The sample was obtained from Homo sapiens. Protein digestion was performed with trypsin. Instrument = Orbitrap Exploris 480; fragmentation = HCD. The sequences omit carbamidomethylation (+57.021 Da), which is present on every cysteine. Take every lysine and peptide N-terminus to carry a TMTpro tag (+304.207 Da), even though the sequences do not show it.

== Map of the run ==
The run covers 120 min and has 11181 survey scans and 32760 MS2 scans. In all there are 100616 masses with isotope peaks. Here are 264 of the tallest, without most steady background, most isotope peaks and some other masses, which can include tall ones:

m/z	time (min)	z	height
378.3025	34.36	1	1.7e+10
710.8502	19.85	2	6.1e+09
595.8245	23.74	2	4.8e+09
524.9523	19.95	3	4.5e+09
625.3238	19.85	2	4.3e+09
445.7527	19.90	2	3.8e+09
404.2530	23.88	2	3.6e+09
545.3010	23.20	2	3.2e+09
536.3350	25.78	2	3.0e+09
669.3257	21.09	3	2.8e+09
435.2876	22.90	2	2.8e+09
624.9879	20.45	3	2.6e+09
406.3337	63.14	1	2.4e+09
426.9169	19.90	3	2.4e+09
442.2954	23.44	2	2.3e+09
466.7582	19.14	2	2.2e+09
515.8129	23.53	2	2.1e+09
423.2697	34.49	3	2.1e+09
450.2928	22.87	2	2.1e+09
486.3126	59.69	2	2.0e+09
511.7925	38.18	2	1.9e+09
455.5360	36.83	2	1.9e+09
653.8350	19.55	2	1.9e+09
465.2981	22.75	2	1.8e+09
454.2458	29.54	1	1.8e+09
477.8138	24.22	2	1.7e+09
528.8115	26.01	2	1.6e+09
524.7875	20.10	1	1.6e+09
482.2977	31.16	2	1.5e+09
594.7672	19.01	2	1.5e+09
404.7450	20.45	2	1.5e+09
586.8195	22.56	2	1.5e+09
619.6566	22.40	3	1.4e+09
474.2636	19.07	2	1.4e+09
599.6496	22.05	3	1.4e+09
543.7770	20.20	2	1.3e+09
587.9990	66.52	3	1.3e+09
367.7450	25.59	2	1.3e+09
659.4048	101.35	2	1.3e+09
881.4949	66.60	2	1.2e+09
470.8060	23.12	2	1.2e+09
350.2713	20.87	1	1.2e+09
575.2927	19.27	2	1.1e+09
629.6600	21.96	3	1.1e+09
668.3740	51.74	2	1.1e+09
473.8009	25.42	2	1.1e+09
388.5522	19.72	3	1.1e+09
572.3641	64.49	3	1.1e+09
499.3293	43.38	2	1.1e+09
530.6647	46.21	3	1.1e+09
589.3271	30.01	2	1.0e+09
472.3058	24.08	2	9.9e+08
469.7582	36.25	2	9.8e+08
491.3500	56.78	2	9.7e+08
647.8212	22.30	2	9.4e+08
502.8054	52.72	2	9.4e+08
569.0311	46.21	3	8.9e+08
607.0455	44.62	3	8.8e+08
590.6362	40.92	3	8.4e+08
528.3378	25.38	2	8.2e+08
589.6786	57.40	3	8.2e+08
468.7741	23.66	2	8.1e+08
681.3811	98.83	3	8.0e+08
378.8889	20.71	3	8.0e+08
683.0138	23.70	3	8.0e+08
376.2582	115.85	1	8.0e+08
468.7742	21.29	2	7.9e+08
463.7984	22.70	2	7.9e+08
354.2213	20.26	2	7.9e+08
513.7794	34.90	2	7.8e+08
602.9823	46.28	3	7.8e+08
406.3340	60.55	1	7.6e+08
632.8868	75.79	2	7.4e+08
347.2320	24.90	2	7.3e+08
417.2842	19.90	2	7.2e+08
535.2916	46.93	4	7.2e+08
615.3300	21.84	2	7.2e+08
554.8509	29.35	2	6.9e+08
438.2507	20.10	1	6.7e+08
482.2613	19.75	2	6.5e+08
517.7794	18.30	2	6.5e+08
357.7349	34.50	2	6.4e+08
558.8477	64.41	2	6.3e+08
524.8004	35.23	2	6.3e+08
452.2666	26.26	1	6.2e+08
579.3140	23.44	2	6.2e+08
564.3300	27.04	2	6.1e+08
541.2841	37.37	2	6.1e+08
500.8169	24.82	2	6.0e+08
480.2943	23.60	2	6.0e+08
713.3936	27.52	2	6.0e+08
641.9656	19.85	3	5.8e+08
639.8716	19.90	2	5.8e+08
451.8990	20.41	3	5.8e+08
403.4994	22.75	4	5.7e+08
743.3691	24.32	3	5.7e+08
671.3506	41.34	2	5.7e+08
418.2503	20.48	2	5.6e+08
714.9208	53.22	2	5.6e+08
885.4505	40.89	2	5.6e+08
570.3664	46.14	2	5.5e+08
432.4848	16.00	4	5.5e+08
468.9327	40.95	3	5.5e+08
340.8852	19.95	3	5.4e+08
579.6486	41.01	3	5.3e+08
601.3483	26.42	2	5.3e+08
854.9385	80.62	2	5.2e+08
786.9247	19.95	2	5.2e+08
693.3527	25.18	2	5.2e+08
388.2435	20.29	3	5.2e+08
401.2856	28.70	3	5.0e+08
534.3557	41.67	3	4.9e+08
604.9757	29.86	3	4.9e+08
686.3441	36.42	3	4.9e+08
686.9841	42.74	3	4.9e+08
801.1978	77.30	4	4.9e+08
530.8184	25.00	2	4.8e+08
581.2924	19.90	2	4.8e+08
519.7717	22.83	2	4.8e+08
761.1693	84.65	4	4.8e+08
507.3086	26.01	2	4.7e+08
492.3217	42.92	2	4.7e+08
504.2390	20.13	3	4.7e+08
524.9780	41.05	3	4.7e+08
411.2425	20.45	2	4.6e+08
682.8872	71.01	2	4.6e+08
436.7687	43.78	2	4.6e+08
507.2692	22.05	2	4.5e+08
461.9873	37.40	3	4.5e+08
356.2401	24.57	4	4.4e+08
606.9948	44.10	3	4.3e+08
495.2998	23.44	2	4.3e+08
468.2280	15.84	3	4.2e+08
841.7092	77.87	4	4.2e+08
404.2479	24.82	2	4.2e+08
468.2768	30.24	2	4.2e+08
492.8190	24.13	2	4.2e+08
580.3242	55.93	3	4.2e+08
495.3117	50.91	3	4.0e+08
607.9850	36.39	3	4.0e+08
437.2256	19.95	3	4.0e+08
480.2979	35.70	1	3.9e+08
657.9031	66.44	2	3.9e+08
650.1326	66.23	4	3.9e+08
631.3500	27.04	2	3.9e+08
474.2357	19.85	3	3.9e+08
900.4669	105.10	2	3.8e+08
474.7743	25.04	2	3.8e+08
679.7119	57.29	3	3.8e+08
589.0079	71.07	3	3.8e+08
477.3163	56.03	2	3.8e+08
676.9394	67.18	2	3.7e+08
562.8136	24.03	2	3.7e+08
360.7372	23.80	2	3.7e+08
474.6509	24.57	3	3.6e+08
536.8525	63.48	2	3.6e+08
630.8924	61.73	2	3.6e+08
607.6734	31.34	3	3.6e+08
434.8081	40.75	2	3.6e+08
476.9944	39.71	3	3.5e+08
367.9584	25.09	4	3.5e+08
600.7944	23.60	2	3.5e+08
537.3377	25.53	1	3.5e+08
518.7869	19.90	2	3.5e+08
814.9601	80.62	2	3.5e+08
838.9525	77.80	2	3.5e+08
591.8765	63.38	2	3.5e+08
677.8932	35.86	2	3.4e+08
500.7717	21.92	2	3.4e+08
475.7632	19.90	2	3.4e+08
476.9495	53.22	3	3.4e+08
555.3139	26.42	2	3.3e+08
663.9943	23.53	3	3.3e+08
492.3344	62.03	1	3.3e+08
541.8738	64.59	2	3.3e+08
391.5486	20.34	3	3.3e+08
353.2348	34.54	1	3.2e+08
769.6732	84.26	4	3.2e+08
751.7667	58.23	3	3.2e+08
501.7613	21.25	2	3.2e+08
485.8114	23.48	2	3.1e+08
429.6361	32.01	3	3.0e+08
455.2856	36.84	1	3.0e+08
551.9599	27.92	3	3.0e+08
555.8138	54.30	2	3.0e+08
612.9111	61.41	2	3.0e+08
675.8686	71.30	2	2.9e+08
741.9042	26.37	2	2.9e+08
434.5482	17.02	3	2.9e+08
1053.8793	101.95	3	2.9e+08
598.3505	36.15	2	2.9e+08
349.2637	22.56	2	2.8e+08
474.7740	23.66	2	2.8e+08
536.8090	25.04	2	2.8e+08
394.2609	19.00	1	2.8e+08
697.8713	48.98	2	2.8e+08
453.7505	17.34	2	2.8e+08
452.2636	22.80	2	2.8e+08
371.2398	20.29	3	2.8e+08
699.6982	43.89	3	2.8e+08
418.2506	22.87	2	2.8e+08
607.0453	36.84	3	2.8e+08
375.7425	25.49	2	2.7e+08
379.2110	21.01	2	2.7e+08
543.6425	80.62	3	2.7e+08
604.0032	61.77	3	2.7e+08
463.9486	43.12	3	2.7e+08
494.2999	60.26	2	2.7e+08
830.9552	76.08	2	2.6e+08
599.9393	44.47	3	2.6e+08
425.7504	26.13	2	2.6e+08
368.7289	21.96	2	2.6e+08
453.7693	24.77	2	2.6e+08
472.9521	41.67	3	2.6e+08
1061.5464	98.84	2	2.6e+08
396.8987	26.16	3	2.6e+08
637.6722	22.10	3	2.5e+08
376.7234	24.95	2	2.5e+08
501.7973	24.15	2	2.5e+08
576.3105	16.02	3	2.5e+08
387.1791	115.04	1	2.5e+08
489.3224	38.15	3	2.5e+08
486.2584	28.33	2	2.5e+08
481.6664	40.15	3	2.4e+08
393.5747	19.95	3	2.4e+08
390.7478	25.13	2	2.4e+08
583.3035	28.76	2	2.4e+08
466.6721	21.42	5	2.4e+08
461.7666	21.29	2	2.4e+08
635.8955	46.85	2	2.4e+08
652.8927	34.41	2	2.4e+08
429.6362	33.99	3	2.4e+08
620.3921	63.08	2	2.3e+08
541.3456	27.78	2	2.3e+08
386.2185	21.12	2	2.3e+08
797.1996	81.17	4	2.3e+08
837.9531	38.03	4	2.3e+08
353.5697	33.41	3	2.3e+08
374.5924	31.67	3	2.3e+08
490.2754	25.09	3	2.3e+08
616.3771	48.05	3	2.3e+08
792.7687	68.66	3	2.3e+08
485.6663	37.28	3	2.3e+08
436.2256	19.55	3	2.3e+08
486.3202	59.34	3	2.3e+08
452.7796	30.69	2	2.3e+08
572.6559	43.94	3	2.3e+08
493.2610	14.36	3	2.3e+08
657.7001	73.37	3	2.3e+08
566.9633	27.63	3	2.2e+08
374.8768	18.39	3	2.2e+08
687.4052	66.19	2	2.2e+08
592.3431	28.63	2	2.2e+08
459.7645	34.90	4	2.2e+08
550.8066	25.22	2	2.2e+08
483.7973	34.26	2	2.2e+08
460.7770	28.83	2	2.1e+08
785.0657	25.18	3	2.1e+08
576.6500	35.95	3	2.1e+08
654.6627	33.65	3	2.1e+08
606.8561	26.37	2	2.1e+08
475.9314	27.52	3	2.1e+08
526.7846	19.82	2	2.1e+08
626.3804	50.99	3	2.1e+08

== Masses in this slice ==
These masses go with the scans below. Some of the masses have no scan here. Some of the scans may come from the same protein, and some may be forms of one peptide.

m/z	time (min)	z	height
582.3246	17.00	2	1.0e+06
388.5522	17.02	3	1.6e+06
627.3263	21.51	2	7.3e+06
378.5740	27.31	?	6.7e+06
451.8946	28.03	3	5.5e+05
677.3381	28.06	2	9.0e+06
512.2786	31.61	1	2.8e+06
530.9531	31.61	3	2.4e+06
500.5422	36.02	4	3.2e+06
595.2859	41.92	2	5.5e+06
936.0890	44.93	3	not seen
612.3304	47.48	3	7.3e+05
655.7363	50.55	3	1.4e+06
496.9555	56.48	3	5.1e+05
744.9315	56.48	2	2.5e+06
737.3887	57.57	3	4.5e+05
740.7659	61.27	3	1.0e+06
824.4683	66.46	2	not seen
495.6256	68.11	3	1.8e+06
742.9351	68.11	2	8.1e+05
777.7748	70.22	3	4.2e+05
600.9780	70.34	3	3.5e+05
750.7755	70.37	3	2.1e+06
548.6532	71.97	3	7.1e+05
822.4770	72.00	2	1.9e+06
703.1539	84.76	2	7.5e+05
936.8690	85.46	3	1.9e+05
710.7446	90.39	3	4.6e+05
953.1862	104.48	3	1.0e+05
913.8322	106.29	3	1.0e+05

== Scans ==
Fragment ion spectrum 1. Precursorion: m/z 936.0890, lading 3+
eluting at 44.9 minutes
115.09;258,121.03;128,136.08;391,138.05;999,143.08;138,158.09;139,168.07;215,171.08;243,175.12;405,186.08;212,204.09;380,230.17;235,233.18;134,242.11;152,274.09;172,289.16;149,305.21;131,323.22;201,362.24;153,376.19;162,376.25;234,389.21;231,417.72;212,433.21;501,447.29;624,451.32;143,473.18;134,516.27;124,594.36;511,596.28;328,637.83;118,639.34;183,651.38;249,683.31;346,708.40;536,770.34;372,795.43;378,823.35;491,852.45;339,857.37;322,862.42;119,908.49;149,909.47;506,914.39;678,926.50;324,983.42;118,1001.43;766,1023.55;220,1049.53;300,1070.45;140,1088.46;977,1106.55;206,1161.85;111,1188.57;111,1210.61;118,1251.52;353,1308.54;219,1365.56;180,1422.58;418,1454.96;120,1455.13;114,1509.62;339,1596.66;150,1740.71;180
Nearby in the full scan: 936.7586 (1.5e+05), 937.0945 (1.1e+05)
Peptide: AAFGGSGGRGSSSGGGYSSGSSSYGSGGR isolated at M+1
Estimated probability: 0.90
Peak identities: 175.12: y1 | 289.16: y3 | 376.19: y4 | 433.21: y5 | 596.28: y6 | 683.31: y7 | 770.34: y8 | 857.37: y9 | 914.39: y10 | 1001.43: y11 | 1088.46: y12 | 1251.52: y13 | 1308.54: y14 | 1365.56: y15 | 1422.58: y16 | 1509.62: y17 | 1596.66: y18 | 1740.71: y20 | 376.25: b1 | 447.29: b2 | 594.36: b3 | 651.38: b4 | 708.40: b5 | 795.43: b6 | 852.45: b7 | 909.47: b8 | 158.09: y1-NH3 | 983.42: y11-H2O | 1070.45: y12-H2O | 136.08: Imm-Y | 305.21: whole tag

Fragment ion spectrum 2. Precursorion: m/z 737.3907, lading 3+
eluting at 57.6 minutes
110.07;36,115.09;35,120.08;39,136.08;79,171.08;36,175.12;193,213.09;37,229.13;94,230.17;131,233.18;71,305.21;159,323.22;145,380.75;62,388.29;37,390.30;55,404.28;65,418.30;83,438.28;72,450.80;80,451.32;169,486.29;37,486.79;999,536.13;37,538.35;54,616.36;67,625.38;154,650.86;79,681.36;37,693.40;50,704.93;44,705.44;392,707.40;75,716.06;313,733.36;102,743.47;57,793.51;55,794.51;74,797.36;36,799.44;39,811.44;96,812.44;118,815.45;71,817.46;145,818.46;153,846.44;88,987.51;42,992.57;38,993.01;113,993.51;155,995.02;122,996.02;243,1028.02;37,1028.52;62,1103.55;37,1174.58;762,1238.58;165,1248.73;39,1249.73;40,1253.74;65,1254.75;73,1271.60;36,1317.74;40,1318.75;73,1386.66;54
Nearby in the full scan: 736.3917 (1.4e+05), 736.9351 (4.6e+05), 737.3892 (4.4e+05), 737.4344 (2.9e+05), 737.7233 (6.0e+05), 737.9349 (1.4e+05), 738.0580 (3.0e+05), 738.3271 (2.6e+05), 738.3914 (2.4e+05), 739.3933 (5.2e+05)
Peptide: VLSRPN(deam)AQELPSM(ox)YQR
Estimated probability: 0.50
Lower-ranked matches: another sequence or form (0.50)
Peak identities: 175.12: y1 | 797.36: y6 | 1238.58: y10 | 404.28: b1 | 380.75: b4^2 | 486.79: b6^2 | 650.86: b9^2 | 707.40: b10^2 | 799.44: b12^2 | 733.36: y6-CH4SO | 846.44: y7-CH4SO | 1103.55: y9-CH4SO | 1174.58: y10-CH4SO | 1386.66: y12-CH4SO | 743.47: b4-NH3 | 716.06: precursor-CH4SO^3 | 136.08: Imm-Y | 305.21: whole tag

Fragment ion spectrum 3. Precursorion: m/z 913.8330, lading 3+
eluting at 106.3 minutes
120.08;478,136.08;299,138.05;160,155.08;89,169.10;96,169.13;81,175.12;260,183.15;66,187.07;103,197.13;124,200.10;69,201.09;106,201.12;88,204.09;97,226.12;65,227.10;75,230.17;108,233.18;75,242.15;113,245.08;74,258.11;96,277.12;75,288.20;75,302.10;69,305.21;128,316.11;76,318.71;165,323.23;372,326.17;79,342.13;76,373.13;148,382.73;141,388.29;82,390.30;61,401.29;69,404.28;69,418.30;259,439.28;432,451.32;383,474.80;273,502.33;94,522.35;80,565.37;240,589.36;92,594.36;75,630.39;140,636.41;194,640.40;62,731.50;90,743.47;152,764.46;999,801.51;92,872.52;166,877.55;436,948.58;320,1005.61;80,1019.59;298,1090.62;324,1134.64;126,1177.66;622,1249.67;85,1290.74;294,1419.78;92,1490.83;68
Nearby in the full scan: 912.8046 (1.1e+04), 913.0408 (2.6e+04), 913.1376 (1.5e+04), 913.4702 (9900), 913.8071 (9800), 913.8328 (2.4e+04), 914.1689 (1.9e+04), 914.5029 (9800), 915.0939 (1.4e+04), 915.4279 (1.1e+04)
Peptide: LFAQLAGEDAEISAFELQTILR
Estimated probability: 0.99
Peak identities: 175.12: y1 | 288.20: y2 | 401.29: y3 | 502.33: y4 | 630.39: y5 | 743.47: y6 | 872.52: y7 | 1019.59: y8 | 1090.62: y9 | 1177.66: y10 | 1290.74: y11 | 1419.78: y12 | 1490.83: y13 | 418.30: b1 | 565.37: b2 | 636.41: b3 | 764.46: b4 | 877.55: b5 | 948.58: b6 | 1005.61: b7 | 1134.64: b8 | 1249.67: b9 | 390.30: a1 | 187.07: internal GE | 200.10: internal AQ | 201.09: internal AE | 201.12: internal IS | 242.15: internal QL | 245.08: internal ED | 258.11: internal AGE | 277.12: internal FE | 302.10: internal GED | 316.11: internal EDA | 373.13: internal AGED | 120.08: Imm-F | 305.21: whole tag

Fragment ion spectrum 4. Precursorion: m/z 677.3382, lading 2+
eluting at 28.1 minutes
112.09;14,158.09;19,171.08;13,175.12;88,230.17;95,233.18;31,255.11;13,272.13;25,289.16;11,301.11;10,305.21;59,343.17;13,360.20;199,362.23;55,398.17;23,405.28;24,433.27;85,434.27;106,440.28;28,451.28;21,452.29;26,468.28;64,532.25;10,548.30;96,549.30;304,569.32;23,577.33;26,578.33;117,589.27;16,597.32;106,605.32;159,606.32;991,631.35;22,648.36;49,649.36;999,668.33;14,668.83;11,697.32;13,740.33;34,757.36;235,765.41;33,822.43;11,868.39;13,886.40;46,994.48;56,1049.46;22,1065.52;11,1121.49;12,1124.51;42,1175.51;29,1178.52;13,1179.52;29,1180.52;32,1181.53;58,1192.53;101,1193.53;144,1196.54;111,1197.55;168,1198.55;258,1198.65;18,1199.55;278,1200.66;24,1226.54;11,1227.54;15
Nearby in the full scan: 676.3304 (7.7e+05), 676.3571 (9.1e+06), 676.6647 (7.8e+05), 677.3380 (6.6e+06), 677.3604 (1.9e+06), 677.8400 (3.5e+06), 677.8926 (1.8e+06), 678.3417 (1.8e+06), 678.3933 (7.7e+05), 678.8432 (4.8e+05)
Peptide: YEPAGGDANR
Estimated probability: 0.99
Peak identities: 175.12: y1 | 289.16: y2 | 360.20: y3 | 532.25: y5 | 589.27: y6 | 757.36: y8 | 886.40: y9 | 468.28: b1 | 597.32: b2 | 765.41: b4 | 822.43: b5 | 994.48: b7 | 1065.52: b8 | 158.09: y1-NH3 | 272.13: y2-NH3 | 343.17: y3-NH3 | 740.33: y8-NH3 | 868.39: y9-H2O | 440.28: a1 | 569.32: a2 | 668.33: precursor-H2O^2 | 668.83: precursor-NH3^2 | 112.09: Imm-R-NH3 | 305.21: whole tag

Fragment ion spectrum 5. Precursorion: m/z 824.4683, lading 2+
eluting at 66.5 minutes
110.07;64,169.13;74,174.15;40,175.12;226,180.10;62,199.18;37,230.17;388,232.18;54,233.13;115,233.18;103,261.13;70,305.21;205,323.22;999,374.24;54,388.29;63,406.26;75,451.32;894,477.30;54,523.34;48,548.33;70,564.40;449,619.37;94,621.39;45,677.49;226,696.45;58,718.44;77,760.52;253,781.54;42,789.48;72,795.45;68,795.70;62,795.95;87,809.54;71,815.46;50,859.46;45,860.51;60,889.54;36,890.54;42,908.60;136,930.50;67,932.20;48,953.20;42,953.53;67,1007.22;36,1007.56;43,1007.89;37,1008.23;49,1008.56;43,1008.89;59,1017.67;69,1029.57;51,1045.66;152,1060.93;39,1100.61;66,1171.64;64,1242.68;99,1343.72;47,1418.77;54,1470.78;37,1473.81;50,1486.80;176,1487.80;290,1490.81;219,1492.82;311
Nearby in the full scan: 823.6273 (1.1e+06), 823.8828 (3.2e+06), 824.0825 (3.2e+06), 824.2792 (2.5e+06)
Peptide: TAAAVAAQSGILDR
Estimated probability: 0.99
Peak identities: 175.12: y1 | 859.46: y8 | 930.50: y9 | 1029.57: y10 | 1100.61: y11 | 1171.64: y12 | 1242.68: y13 | 406.26: b1 | 477.30: b2 | 548.33: b3 | 619.37: b4 | 718.44: b5 | 789.48: b6 | 860.51: b7 | 1473.81: b13 | 815.46: precursor-H2O^2 | 305.21: whole tag

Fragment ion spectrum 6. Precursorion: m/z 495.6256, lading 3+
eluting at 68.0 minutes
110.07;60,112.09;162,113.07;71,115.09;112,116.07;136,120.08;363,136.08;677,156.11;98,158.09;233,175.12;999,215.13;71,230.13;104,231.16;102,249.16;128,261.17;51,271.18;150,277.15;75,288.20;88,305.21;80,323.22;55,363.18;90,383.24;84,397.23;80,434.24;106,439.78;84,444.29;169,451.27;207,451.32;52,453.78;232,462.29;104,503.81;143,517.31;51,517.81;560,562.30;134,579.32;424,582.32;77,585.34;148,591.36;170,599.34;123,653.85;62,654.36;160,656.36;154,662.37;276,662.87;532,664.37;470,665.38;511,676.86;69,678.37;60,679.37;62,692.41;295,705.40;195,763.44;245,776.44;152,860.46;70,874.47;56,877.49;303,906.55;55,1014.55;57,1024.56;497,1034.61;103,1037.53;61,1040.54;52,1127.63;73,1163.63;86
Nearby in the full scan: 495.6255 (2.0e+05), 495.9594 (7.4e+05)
Peptide: RFNALQYLR
Estimated probability: 0.99
Peak identities: 175.12: y1 | 288.20: y2 | 451.27: y3 | 579.32: y4 | 692.41: y5 | 763.44: y6 | 877.49: y7 | 1024.56: y8 | 231.16: b1^2 | 397.23: b4^2 | 906.55: b5 | 453.78: b5^2 | 1034.61: b6 | 517.81: b6^2 | 599.34: b7^2 | 158.09: y1-NH3 | 271.18: y2-NH3 | 434.24: y3-NH3 | 562.30: y4-NH3 | 860.46: y7-NH3 | 591.36: b2-NH3 | 705.40: b3-NH3 | 776.44: b4-NH3 | 249.16: internal YL-CO | 277.15: internal YL | 112.09: Imm-R-NH3 | 120.08: Imm-F | 136.08: Imm-Y | 305.21: whole tag

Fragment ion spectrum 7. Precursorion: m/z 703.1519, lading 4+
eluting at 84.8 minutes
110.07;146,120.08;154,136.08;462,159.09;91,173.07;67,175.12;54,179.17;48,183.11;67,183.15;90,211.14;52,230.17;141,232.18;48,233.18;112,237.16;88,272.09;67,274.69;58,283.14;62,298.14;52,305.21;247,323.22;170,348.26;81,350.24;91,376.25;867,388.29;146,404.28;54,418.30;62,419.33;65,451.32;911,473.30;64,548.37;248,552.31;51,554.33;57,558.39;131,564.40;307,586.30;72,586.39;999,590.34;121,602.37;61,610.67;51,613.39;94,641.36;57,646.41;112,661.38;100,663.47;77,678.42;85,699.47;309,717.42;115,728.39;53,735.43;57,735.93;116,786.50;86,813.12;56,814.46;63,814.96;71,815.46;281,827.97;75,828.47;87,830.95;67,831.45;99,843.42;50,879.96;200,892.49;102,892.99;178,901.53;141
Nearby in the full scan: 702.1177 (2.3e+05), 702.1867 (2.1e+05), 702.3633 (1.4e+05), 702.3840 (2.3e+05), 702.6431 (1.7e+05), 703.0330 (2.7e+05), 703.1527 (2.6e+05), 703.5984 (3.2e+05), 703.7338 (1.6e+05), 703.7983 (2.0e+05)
Peptide: ELVFKEDGQEYAQVIK isolated at M+1
Estimated probability: 0.80
Lower-ranked matches: ELVFKEDGQEYAQ(deam)VIK (0.05)
Peak identities for the leading candidate: 451.32: y1 | 564.40: y2 | 663.47: y3 | 646.41: b3 | 613.39: b5^2 | 735.43: b7^2 | 827.97: b9^2 | 892.49: b10^2 | 120.08: Imm-F | 136.08: Imm-Y | 305.21: whole tag | 735.93: b7^2+i | 828.47: b9^2+i | 892.99: b10^2+i

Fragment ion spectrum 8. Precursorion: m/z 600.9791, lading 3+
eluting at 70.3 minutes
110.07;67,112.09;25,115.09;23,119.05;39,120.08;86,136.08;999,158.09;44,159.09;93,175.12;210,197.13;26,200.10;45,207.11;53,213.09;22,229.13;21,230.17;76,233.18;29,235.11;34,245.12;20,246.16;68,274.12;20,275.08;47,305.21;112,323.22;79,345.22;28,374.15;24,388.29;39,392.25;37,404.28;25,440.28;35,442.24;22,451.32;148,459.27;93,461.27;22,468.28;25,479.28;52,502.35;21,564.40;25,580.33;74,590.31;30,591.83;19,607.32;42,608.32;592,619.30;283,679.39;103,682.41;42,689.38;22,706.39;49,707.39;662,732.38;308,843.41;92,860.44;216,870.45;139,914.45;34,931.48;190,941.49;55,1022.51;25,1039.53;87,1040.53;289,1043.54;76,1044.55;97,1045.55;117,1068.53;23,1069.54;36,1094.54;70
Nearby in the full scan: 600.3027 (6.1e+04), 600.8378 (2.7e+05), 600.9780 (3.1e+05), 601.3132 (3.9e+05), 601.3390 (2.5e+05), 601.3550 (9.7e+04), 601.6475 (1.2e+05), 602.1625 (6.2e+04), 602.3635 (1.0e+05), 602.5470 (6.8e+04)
Peptide: SSEVYAQLCNVAR
Estimated probability: 0.99
Peak identities: 175.12: y1 | 246.16: y2 | 345.22: y3 | 459.27: y4 | 619.30: y5 | 732.38: y6 | 860.44: y7 | 931.48: y8 | 1094.54: y9 | 392.25: b1 | 479.28: b2 | 608.32: b3 | 707.39: b4 | 870.45: b5 | 941.49: b6 | 1069.54: b7 | 158.09: y1-NH3 | 229.13: y2-NH3 | 442.24: y4-NH3 | 843.41: y7-NH3 | 914.45: y8-NH3 | 461.27: b2-H2O | 590.31: b3-H2O | 689.38: b4-H2O | 580.33: a3 | 679.39: a4 | 200.10: internal AQ | 207.11: internal YA-CO | 235.11: internal YA | 274.12: internal LC | 275.08: internal CN | 374.15: internal CNV | 112.09: Imm-R-NH3 | 136.08: Imm-Y | 305.21: whole tag

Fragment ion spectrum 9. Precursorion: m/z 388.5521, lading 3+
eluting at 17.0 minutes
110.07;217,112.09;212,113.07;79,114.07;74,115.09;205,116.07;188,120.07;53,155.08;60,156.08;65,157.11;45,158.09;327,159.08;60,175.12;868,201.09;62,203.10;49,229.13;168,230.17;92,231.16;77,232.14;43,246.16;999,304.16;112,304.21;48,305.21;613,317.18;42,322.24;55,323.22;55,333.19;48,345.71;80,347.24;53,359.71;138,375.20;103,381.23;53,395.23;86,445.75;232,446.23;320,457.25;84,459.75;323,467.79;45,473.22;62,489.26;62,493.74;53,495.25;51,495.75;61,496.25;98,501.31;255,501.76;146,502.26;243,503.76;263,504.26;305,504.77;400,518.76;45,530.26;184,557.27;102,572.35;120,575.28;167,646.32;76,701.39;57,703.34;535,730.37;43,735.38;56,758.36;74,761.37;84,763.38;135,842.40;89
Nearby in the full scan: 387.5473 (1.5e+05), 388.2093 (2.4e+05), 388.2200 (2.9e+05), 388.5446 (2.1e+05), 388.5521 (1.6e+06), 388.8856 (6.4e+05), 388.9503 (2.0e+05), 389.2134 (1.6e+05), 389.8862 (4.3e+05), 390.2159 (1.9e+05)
Peptide: RGAEAEAR
Estimated probability: 0.99
Peak identities: 175.12: y1 | 246.16: y2 | 375.20: y3 | 446.23: y4 | 575.28: y5 | 646.32: y6 | 703.34: y7 | 231.16: b1^2 | 359.71: b4^2 | 395.23: b5^2 | 459.75: b6^2 | 157.11: y1-H2O | 158.09: y1-NH3 | 229.13: y2-NH3 | 557.27: y5-H2O | 501.31: b2-NH3 | 572.35: b3-NH3 | 701.39: b4-NH3 | 201.09: internal AE | 112.09: Imm-R-NH3 | 305.21: whole tag

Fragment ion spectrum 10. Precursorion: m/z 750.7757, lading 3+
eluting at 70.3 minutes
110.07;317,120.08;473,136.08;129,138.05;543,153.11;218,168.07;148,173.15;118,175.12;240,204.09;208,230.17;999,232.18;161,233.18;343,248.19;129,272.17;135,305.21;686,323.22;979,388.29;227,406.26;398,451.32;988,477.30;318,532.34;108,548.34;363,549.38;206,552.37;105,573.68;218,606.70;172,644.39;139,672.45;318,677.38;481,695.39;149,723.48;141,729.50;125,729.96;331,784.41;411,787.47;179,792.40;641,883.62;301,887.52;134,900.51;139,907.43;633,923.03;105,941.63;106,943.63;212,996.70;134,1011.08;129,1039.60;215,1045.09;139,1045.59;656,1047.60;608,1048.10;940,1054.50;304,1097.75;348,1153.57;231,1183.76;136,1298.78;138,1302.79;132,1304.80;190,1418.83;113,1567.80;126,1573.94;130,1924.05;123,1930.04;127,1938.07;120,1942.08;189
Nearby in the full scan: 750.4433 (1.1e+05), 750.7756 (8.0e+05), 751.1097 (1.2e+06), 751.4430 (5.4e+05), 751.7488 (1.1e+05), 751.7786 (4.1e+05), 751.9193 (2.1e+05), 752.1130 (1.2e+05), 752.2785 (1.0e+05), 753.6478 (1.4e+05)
Peptide: TAAEN(deam)DFVTLKK
Estimated probability: 0.99
Peak identities: 451.32: y1 | 883.62: y2 | 996.70: y3 | 1097.75: y4 | 549.38: y4^2 | 672.45: y6^2 | 729.96: y7^2 | 1573.94: y8 | 787.47: y8^2 | 887.52: y10^2 | 923.03: y11^2 | 406.26: b1 | 477.30: b2 | 548.34: b3 | 677.38: b4 | 792.40: b5 | 907.43: b6 | 1054.50: b7 | 1153.57: b8 | 900.51: b11^2 | 120.08: Imm-F | 305.21: whole tag

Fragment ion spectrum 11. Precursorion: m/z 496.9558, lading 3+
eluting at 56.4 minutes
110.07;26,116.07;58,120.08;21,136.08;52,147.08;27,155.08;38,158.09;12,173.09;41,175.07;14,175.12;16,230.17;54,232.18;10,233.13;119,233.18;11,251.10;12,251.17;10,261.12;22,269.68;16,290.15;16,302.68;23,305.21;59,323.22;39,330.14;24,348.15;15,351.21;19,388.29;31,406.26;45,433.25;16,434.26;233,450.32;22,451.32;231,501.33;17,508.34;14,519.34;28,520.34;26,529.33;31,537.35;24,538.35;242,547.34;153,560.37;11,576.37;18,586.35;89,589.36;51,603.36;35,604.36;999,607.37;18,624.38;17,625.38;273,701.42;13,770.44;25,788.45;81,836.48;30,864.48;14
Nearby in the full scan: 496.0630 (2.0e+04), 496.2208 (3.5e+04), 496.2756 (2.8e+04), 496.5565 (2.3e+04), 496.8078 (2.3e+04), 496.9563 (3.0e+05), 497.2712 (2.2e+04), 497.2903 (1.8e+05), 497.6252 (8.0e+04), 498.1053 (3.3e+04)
Peptide: ELGPYSSK
Estimated probability: 0.99
Peak identities: 451.32: y1 | 538.35: y2 | 269.68: y2^2 | 625.38: y3 | 788.45: y4 | 434.26: b1 | 547.34: b2 | 604.36: b3 | 701.42: b4 | 864.48: b5 | 520.34: y2-H2O | 607.37: y3-H2O | 770.44: y4-H2O | 529.33: b2-H2O | 586.35: b3-H2O | 406.26: a1 | 519.34: a2 | 576.37: a3 | 836.48: a5 | 147.08: internal SS-CO | 155.08: internal GP | 175.07: internal SS | 233.13: internal PY-CO | 251.10: internal YS | 261.12: internal PY | 330.14: internal PYS-H2O | 348.15: internal PYS | 136.08: Imm-Y | 305.21: whole tag

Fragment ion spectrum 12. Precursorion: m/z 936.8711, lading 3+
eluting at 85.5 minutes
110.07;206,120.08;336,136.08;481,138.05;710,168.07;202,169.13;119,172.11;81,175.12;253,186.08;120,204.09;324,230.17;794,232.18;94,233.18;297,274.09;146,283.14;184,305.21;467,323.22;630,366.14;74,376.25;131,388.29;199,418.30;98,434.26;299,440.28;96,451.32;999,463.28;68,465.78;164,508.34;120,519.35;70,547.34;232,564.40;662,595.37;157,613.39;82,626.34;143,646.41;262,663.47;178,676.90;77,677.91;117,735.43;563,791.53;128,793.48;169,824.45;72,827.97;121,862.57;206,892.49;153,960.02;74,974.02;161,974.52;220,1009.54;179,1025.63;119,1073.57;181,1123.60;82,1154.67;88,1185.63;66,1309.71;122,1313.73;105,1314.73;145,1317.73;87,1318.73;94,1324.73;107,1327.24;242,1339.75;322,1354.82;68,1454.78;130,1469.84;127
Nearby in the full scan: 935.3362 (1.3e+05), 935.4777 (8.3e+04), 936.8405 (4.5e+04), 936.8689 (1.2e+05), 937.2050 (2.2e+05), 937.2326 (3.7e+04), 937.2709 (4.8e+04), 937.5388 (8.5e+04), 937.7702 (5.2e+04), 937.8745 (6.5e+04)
Peptide: ELVFKEDGQEYAQVIK
Estimated probability: 0.99
Peak identities: 451.32: y1 | 564.40: y2 | 663.47: y3 | 791.53: y4 | 862.57: y5 | 1025.63: y6 | 1154.67: y7 | 1339.75: y9 | 1454.78: y10 | 434.26: b1 | 547.34: b2 | 646.41: b3 | 793.48: b4 | 613.39: b5^2 | 1354.82: b6 | 677.91: b6^2 | 1469.84: b7 | 735.43: b7^2 | 827.97: b9^2 | 892.49: b10^2 | 974.02: b11^2 | 1009.54: b12^2 | 1073.57: b13^2 | 519.35: a2 | 824.45: internal FKED | 120.08: Imm-F | 136.08: Imm-Y | 305.21: whole tag | 974.52: b11^2+i

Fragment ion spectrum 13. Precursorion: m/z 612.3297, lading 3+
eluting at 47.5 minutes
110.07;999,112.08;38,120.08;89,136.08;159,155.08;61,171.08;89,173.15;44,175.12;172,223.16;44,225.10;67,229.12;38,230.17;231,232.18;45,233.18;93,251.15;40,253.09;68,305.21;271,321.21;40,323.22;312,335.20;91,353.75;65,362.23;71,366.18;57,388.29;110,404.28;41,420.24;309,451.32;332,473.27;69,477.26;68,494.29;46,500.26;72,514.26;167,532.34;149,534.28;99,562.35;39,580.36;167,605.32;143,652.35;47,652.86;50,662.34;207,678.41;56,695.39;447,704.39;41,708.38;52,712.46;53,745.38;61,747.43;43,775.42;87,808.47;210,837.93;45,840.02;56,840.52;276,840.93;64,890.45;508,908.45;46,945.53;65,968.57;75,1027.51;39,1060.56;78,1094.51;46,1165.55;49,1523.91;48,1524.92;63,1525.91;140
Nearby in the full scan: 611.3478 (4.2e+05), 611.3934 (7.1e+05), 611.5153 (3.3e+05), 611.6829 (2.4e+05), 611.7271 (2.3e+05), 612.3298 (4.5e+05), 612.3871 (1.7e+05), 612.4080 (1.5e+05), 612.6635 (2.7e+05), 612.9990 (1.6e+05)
Peptide: N(deam)NQIDHIDEK
Estimated probability: 0.99
Peak identities: 451.32: y1 | 580.36: y2 | 695.39: y3 | 808.47: y4 | 945.53: y5 | 473.27: y5^2 | 1060.56: y6 | 708.38: y9^2 | 420.24: b1 | 534.28: b2 | 662.34: b3 | 775.42: b4 | 890.45: b5 | 1027.51: b6 | 514.26: b6^2 | 562.35: y2-H2O | 747.43: a4 | 223.16: internal HI-CO | 225.10: internal DH-CO | 229.12: internal ID | 251.15: internal HI | 253.09: internal DH | 366.18: internal IDH | 110.07: Imm-H | 305.21: whole tag

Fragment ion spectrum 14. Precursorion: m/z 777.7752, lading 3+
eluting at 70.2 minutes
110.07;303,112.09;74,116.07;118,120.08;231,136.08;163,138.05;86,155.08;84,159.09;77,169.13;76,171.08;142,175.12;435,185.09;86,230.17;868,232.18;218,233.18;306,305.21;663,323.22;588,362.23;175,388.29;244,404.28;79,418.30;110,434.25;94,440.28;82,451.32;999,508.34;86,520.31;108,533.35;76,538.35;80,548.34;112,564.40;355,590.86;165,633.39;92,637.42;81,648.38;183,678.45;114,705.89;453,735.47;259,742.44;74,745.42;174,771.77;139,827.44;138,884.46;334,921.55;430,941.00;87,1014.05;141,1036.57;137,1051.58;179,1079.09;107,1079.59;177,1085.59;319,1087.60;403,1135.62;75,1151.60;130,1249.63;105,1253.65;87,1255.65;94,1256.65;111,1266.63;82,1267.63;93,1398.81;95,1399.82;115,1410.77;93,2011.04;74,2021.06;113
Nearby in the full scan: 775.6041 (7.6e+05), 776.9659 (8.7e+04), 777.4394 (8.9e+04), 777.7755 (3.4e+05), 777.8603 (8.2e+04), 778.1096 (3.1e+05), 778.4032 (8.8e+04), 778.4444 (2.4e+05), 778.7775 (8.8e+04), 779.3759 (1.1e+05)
Peptide: GGTLKDDDWGNIK
Estimated probability: 0.99
Peak identities: 451.32: y1 | 564.40: y2 | 678.45: y3 | 735.47: y4 | 921.55: y5 | 1036.57: y6 | 1151.60: y7 | 1266.63: y8 | 362.23: b1 | 520.31: b3 | 633.39: b4 | 533.35: b5^2 | 590.86: b6^2 | 648.38: b7^2 | 1410.77: b8 | 705.89: b8^2 | 827.44: b10^2 | 884.46: b11^2 | 941.00: b12^2 | 771.77: precursor-H2O^3 | 159.09: Imm-W | 305.21: whole tag | 1267.63: y8+i

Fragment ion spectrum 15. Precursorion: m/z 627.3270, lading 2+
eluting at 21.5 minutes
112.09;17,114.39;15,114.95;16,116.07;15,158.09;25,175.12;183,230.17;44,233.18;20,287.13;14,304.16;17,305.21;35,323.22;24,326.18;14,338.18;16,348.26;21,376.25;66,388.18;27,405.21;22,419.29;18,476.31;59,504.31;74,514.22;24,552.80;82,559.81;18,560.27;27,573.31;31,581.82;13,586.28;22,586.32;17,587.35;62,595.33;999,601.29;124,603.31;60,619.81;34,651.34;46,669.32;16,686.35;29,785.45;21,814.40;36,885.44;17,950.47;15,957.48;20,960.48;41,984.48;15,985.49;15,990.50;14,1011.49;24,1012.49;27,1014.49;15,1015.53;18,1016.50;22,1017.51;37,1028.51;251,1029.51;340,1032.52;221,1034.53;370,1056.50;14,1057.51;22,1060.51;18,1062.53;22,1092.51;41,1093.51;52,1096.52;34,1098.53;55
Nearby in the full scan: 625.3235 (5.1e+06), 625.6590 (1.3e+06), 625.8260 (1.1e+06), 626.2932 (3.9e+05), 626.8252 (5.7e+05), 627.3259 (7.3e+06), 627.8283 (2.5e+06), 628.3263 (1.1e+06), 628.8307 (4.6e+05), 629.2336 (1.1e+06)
Peptide: AQM(ox)PTTER
Estimated probability: 0.99
Peak identities: 175.12: y1 | 304.16: y2 | 405.21: y3 | 603.31: y5 | 376.25: b1 | 504.31: b2 | 651.34: b3 | 158.09: y1-NH3 | 287.13: y2-NH3 | 388.18: y3-NH3 | 586.28: y5-NH3 | 686.35: y6-CH4SO | 814.40: y7-CH4SO | 587.35: b3-CH4SO | 785.45: b5-CH4SO | 348.26: a1 | 476.31: a2 | 595.33: precursor-CH4SO^2 | 112.09: Imm-R-NH3 | 305.21: whole tag

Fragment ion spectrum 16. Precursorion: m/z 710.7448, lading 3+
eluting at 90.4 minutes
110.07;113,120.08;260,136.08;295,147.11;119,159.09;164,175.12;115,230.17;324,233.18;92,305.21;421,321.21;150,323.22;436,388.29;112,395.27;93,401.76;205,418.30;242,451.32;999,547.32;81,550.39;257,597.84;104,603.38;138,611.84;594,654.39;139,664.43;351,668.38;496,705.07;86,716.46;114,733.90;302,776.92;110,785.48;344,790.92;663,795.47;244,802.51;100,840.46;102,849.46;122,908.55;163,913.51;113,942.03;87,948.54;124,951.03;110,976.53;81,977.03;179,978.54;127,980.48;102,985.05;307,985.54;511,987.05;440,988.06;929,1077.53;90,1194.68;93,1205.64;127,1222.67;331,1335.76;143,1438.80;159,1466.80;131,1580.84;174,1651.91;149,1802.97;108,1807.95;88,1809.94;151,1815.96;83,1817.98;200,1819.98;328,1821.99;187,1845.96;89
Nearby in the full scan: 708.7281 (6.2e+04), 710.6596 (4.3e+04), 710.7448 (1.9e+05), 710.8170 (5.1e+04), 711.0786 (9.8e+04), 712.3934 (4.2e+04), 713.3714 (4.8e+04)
Peptide: LLRDYQELMNVK
Estimated probability: 0.99
Peak identities: 451.32: y1 | 550.39: y2 | 664.43: y3 | 795.47: y4 | 908.55: y5 | 418.30: b1 | 802.51: b4 | 401.76: b4^2 | 547.32: b6^2 | 1222.67: b7 | 611.84: b7^2 | 1335.76: b8 | 668.38: b8^2 | 1466.80: b9 | 733.90: b9^2 | 1580.84: b10 | 790.92: b10^2 | 840.46: b11^2 | 785.48: b4-NH3 | 948.54: b5-NH3 | 1205.64: b7-NH3 | 1194.68: a7 | 1438.80: a9 | 705.07: precursor-NH3^3 | 136.08: Imm-Y | 305.21: whole tag

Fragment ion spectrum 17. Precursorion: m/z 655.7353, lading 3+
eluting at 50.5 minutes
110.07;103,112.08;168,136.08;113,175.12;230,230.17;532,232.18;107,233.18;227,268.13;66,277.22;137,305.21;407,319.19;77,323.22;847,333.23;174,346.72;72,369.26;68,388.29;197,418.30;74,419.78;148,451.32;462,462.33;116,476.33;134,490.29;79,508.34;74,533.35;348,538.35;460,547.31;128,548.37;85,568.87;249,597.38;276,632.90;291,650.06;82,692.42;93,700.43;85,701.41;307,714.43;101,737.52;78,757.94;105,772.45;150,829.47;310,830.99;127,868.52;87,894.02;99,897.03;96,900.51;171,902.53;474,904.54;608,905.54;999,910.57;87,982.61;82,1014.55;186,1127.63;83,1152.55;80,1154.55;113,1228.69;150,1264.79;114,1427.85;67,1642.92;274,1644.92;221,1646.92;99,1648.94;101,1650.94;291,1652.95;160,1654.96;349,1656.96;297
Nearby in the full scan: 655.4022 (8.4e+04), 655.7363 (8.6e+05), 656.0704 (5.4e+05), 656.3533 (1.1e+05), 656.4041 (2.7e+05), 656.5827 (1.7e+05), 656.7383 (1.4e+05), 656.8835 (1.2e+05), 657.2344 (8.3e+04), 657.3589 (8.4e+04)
Peptide: KTLNAGAYSK
Estimated probability: 0.99
Peak identities: 451.32: y1 | 538.35: y2 | 701.41: y3 | 772.45: y4 | 829.47: y5 | 900.51: y6 | 1014.55: y7 | 1127.63: y8 | 1228.69: y9 | 737.52: b1 | 369.26: b1^2 | 419.78: b2^2 | 476.33: b3^2 | 533.35: b4^2 | 568.87: b5^2 | 597.38: b6^2 | 1264.79: b7 | 632.90: b7^2 | 1427.85: b8 | 714.43: b8^2 | 757.94: b9^2 | 650.06: precursor-NH3^3 | 136.08: Imm-Y | 305.21: whole tag

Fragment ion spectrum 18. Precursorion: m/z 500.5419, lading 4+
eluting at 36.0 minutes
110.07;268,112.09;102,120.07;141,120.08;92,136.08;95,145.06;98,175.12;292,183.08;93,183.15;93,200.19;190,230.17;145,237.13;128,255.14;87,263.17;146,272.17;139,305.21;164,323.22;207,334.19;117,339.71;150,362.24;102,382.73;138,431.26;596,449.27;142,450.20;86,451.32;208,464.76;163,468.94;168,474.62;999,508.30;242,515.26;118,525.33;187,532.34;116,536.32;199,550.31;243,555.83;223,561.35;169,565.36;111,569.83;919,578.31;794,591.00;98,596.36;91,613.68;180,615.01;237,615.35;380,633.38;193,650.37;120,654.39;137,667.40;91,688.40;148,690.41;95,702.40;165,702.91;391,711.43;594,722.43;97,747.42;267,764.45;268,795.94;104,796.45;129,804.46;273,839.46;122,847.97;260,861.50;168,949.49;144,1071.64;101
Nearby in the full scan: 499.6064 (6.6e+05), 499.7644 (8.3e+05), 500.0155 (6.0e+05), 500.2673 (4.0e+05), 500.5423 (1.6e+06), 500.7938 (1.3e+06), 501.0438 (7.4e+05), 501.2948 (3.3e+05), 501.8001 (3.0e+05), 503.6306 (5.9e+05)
Peptide: SGEPPRPLPPAAPRPR
Estimated probability: 0.99
Peak identities: 175.12: y1 | 272.17: y2 | 525.33: y4 | 263.17: y4^2 | 596.36: y5 | 667.40: y6 | 764.45: y7 | 382.73: y7^2 | 861.50: y8 | 431.26: y8^2 | 1071.64: y10 | 536.32: y10^2 | 711.43: y13^2 | 474.62: y13^3 | 804.46: y15^2 | 449.27: b2 | 578.31: b3 | 464.76: b6^2 | 569.83: b8^2 | 702.40: b11^2 | 255.14: y2-NH3 | 508.30: y4-NH3 | 650.37: y6-NH3 | 747.42: y7-NH3 | 654.39: y12-NH3^2 | 702.91: y13-NH3^2 | 795.94: y15-NH3^2 | 550.31: a3 | 561.35: internal PPRPL | 112.09: Imm-R-NH3 | 305.21: whole tag | 796.45: y15-NH3^2+i

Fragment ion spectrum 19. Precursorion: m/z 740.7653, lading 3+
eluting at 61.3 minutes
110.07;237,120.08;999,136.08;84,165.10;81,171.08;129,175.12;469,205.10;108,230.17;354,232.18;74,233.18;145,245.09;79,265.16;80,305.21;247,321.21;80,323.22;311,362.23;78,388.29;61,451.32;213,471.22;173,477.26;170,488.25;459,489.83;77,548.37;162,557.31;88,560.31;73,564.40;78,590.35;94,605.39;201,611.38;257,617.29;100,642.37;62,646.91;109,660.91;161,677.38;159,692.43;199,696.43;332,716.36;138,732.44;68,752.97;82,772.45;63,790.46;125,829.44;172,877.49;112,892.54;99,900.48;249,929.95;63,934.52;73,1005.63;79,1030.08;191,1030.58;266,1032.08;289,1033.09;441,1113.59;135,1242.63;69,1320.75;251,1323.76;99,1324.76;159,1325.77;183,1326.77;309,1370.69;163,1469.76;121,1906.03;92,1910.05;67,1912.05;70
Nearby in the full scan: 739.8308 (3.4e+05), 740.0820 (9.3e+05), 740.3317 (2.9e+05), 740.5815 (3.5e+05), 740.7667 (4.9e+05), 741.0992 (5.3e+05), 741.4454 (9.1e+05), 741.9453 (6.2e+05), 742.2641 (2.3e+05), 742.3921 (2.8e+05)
Peptide: unidentified

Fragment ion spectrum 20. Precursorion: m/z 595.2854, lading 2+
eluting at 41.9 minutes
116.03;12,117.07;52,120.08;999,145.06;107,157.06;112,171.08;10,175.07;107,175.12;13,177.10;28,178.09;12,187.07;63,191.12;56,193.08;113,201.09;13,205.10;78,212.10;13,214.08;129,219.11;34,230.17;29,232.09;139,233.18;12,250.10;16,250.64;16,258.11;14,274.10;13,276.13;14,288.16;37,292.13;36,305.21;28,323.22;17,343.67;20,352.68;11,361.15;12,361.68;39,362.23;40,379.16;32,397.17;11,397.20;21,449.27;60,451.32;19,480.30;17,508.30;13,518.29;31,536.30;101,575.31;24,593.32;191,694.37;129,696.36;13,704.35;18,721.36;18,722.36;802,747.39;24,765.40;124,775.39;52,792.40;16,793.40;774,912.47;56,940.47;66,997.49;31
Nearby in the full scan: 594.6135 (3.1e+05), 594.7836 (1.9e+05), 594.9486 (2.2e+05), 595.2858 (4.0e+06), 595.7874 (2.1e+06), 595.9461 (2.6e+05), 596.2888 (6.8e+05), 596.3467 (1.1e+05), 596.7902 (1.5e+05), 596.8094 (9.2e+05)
Peptide: GSSGEAFGSS
Estimated probability: 0.99
Peak identities: 193.08: y2 | 250.10: y3 | 397.17: y4 | 362.23: b1 | 449.27: b2 | 536.30: b3 | 593.32: b4 | 722.36: b5 | 793.40: b6 | 940.47: b7 | 997.49: b8 | 175.07: y2-H2O | 232.09: y3-H2O | 379.16: y4-H2O | 518.29: b3-H2O | 575.31: b4-H2O | 704.35: b5-H2O | 775.39: b6-H2O | 508.30: a3 | 694.37: a5 | 765.40: a6 | 912.47: a7 | 117.07: internal SG-CO | 145.06: internal SG | 177.10: internal FG-CO | 187.07: internal GE | 191.12: internal AF-CO | 201.09: internal EA | 205.10: internal FG | 219.11: internal AF | 258.11: internal GEA | 274.10: internal SGE | 276.13: internal AFG | 292.13: internal FGS | 120.08: Imm-F | 305.21: whole tag

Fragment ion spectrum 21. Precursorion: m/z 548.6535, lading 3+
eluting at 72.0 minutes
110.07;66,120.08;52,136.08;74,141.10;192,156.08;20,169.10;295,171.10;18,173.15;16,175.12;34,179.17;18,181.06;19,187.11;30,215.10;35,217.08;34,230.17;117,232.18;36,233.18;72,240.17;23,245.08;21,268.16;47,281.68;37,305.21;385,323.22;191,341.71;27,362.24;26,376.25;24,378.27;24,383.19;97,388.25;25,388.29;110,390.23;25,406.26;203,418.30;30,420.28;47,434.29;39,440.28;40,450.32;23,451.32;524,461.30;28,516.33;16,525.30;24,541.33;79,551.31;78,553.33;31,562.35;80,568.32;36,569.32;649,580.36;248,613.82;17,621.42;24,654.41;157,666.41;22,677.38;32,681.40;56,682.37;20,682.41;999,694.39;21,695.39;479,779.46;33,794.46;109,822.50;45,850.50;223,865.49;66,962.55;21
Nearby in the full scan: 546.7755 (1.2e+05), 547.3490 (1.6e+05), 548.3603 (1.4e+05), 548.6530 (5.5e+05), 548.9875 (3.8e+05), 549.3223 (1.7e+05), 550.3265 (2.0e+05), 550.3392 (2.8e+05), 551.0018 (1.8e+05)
Peptide: TYLPAVDEK
Estimated probability: 0.99
Peak identities: 451.32: y1 | 580.36: y2 | 695.39: y3 | 794.46: y4 | 865.49: y5 | 962.55: y6 | 406.26: b1 | 569.32: b2 | 682.41: b3 | 779.46: b4 | 850.50: b5 | 434.29: y1-NH3 | 562.35: y2-H2O | 281.68: y2-H2O^2 | 677.38: y3-H2O | 551.31: b2-H2O | 378.27: a1 | 541.33: a2 | 654.41: a3 | 822.50: a5 | 141.10: internal PA-CO | 169.10: internal PA | 187.11: internal VD-CO | 215.10: internal VD | 217.08: internal DE-CO | 245.08: internal DE | 268.16: internal PAV | 383.19: internal PAVD | 136.08: Imm-Y | 305.21: whole tag

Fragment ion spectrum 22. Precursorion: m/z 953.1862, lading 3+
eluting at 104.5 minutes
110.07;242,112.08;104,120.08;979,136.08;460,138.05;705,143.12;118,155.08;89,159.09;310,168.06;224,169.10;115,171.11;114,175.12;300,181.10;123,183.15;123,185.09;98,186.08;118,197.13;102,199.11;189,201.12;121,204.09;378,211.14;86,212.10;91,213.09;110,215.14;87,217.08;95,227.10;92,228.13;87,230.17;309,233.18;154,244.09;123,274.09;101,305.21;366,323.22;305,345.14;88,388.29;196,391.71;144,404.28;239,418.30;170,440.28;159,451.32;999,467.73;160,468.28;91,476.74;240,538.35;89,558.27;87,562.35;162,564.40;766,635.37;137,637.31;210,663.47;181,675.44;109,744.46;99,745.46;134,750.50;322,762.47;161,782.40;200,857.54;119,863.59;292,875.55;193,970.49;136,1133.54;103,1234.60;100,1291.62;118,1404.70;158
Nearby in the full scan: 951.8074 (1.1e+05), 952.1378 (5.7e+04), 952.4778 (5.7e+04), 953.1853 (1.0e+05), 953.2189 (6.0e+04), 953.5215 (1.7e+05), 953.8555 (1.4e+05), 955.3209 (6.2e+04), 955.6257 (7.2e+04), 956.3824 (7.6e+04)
Peptide: STAAM(ox)STYTGIFTDQVLSVLK
Estimated probability: 0.99
Peak identities: 451.32: y1 | 564.40: y2 | 663.47: y3 | 750.50: y4 | 863.59: y5 | 635.37: b4 | 782.40: b5 | 970.49: b7 | 1133.54: b8 | 1234.60: b9 | 1291.62: b10 | 1404.70: b11 | 345.14: internal TDQ | 120.08: Imm-F | 136.08: Imm-Y | 305.21: whole tag

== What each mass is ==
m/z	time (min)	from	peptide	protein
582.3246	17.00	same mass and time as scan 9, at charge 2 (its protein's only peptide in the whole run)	RGAEAEAR	SART1 (rests on one peptide)
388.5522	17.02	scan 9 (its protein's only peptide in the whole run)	RGAEAEAR	SART1 (rests on one peptide)
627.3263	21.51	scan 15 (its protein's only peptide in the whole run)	AQM(ox)PTTER	CASP1 (rests on one peptide)
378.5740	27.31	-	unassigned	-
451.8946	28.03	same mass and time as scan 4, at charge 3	YEPAGGDANR	LTBP2
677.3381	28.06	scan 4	YEPAGGDANR	LTBP2
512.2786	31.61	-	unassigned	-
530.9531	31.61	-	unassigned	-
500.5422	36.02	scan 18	SGEPPRPLPPAAPRPR	LTBP2
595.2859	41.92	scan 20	GSSGEAFGSS	KRT2 (or a close relative), a contaminant
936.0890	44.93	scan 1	AAFGGSGGRGSSSGGGYSSGSSSYGSGGR isolated at M+1	KRT2 (or a close relative), a contaminant
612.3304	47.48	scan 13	N(deam)NQIDHIDEK	LUM
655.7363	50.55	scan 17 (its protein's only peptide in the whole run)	KTLNAGAYSK	PPT1 (rests on one peptide)
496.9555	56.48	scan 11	ELGPYSSK	CAPN2
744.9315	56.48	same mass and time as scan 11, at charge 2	ELGPYSSK	CAPN2
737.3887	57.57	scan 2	VLSRPN(deam)AQELPSM(ox)YQR (only a guess)	PHB2, if the peptide is right
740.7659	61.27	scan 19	unassigned	-
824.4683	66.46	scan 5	TAAAVAAQSGILDR	SQOR
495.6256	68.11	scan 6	RFNALQYLR	LUM
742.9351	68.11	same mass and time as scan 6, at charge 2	RFNALQYLR	LUM
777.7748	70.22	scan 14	GGTLKDDDWGNIK	USP14
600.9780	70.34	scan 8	SSEVYAQLCNVAR	LTBP2
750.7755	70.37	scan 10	TAAEN(deam)DFVTLKK	KRT2 (or a close relative), a contaminant
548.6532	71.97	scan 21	TYLPAVDEK	APOC2
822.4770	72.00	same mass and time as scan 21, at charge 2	TYLPAVDEK	APOC2
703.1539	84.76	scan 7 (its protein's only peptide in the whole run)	ELVFKEDGQEYAQVIK isolated at M+1 (modification uncertain)	EIF1AY (or a close relative) (rests on one peptide)
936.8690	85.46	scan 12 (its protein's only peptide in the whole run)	ELVFKEDGQEYAQVIK	EIF1AY (or a close relative) (rests on one peptide)
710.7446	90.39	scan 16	LLRDYQELMNVK	KRT2 (or a close relative), a contaminant
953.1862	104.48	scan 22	STAAM(ox)STYTGIFTDQVLSVLK	APOC2
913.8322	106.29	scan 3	LFAQLAGEDAEISAFELQTILR	CAPN2

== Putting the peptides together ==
- Scans 1, 10, 16 and 20: 4 peptides of Keratin, type II cytoskeletal 2 epidermal (KRT2, P35908), a common contaminant. These scans cover residues 276-287, 459-470, 516-544 and 624-633 of its 639 residues. 1 of the peptides could also come from a close relative.
- Scans 3 and 11: 2 peptides of Calpain-2 catalytic subunit (CAPN2, P17655). These scans cover residues 62-69 and 537-558 of its 700 residues.
- Scans 4, 8 and 18: 3 peptides of Latent-transforming growth factor beta-binding protein 2 (LTBP2, Q14767). These scans cover residues 43-52, 533-548 and 1628-1640 of its 1821 residues.
- Scans 6 and 13: 2 peptides of Lumican (LUM, P51884). These scans cover residues 75-84 and 227-235 of its 338 residues.
- Scans 21 and 22: 2 peptides of Apolipoprotein C-II (APOC2, P02655). These scans cover residues 62-70 and 78-98 of its 101 residues.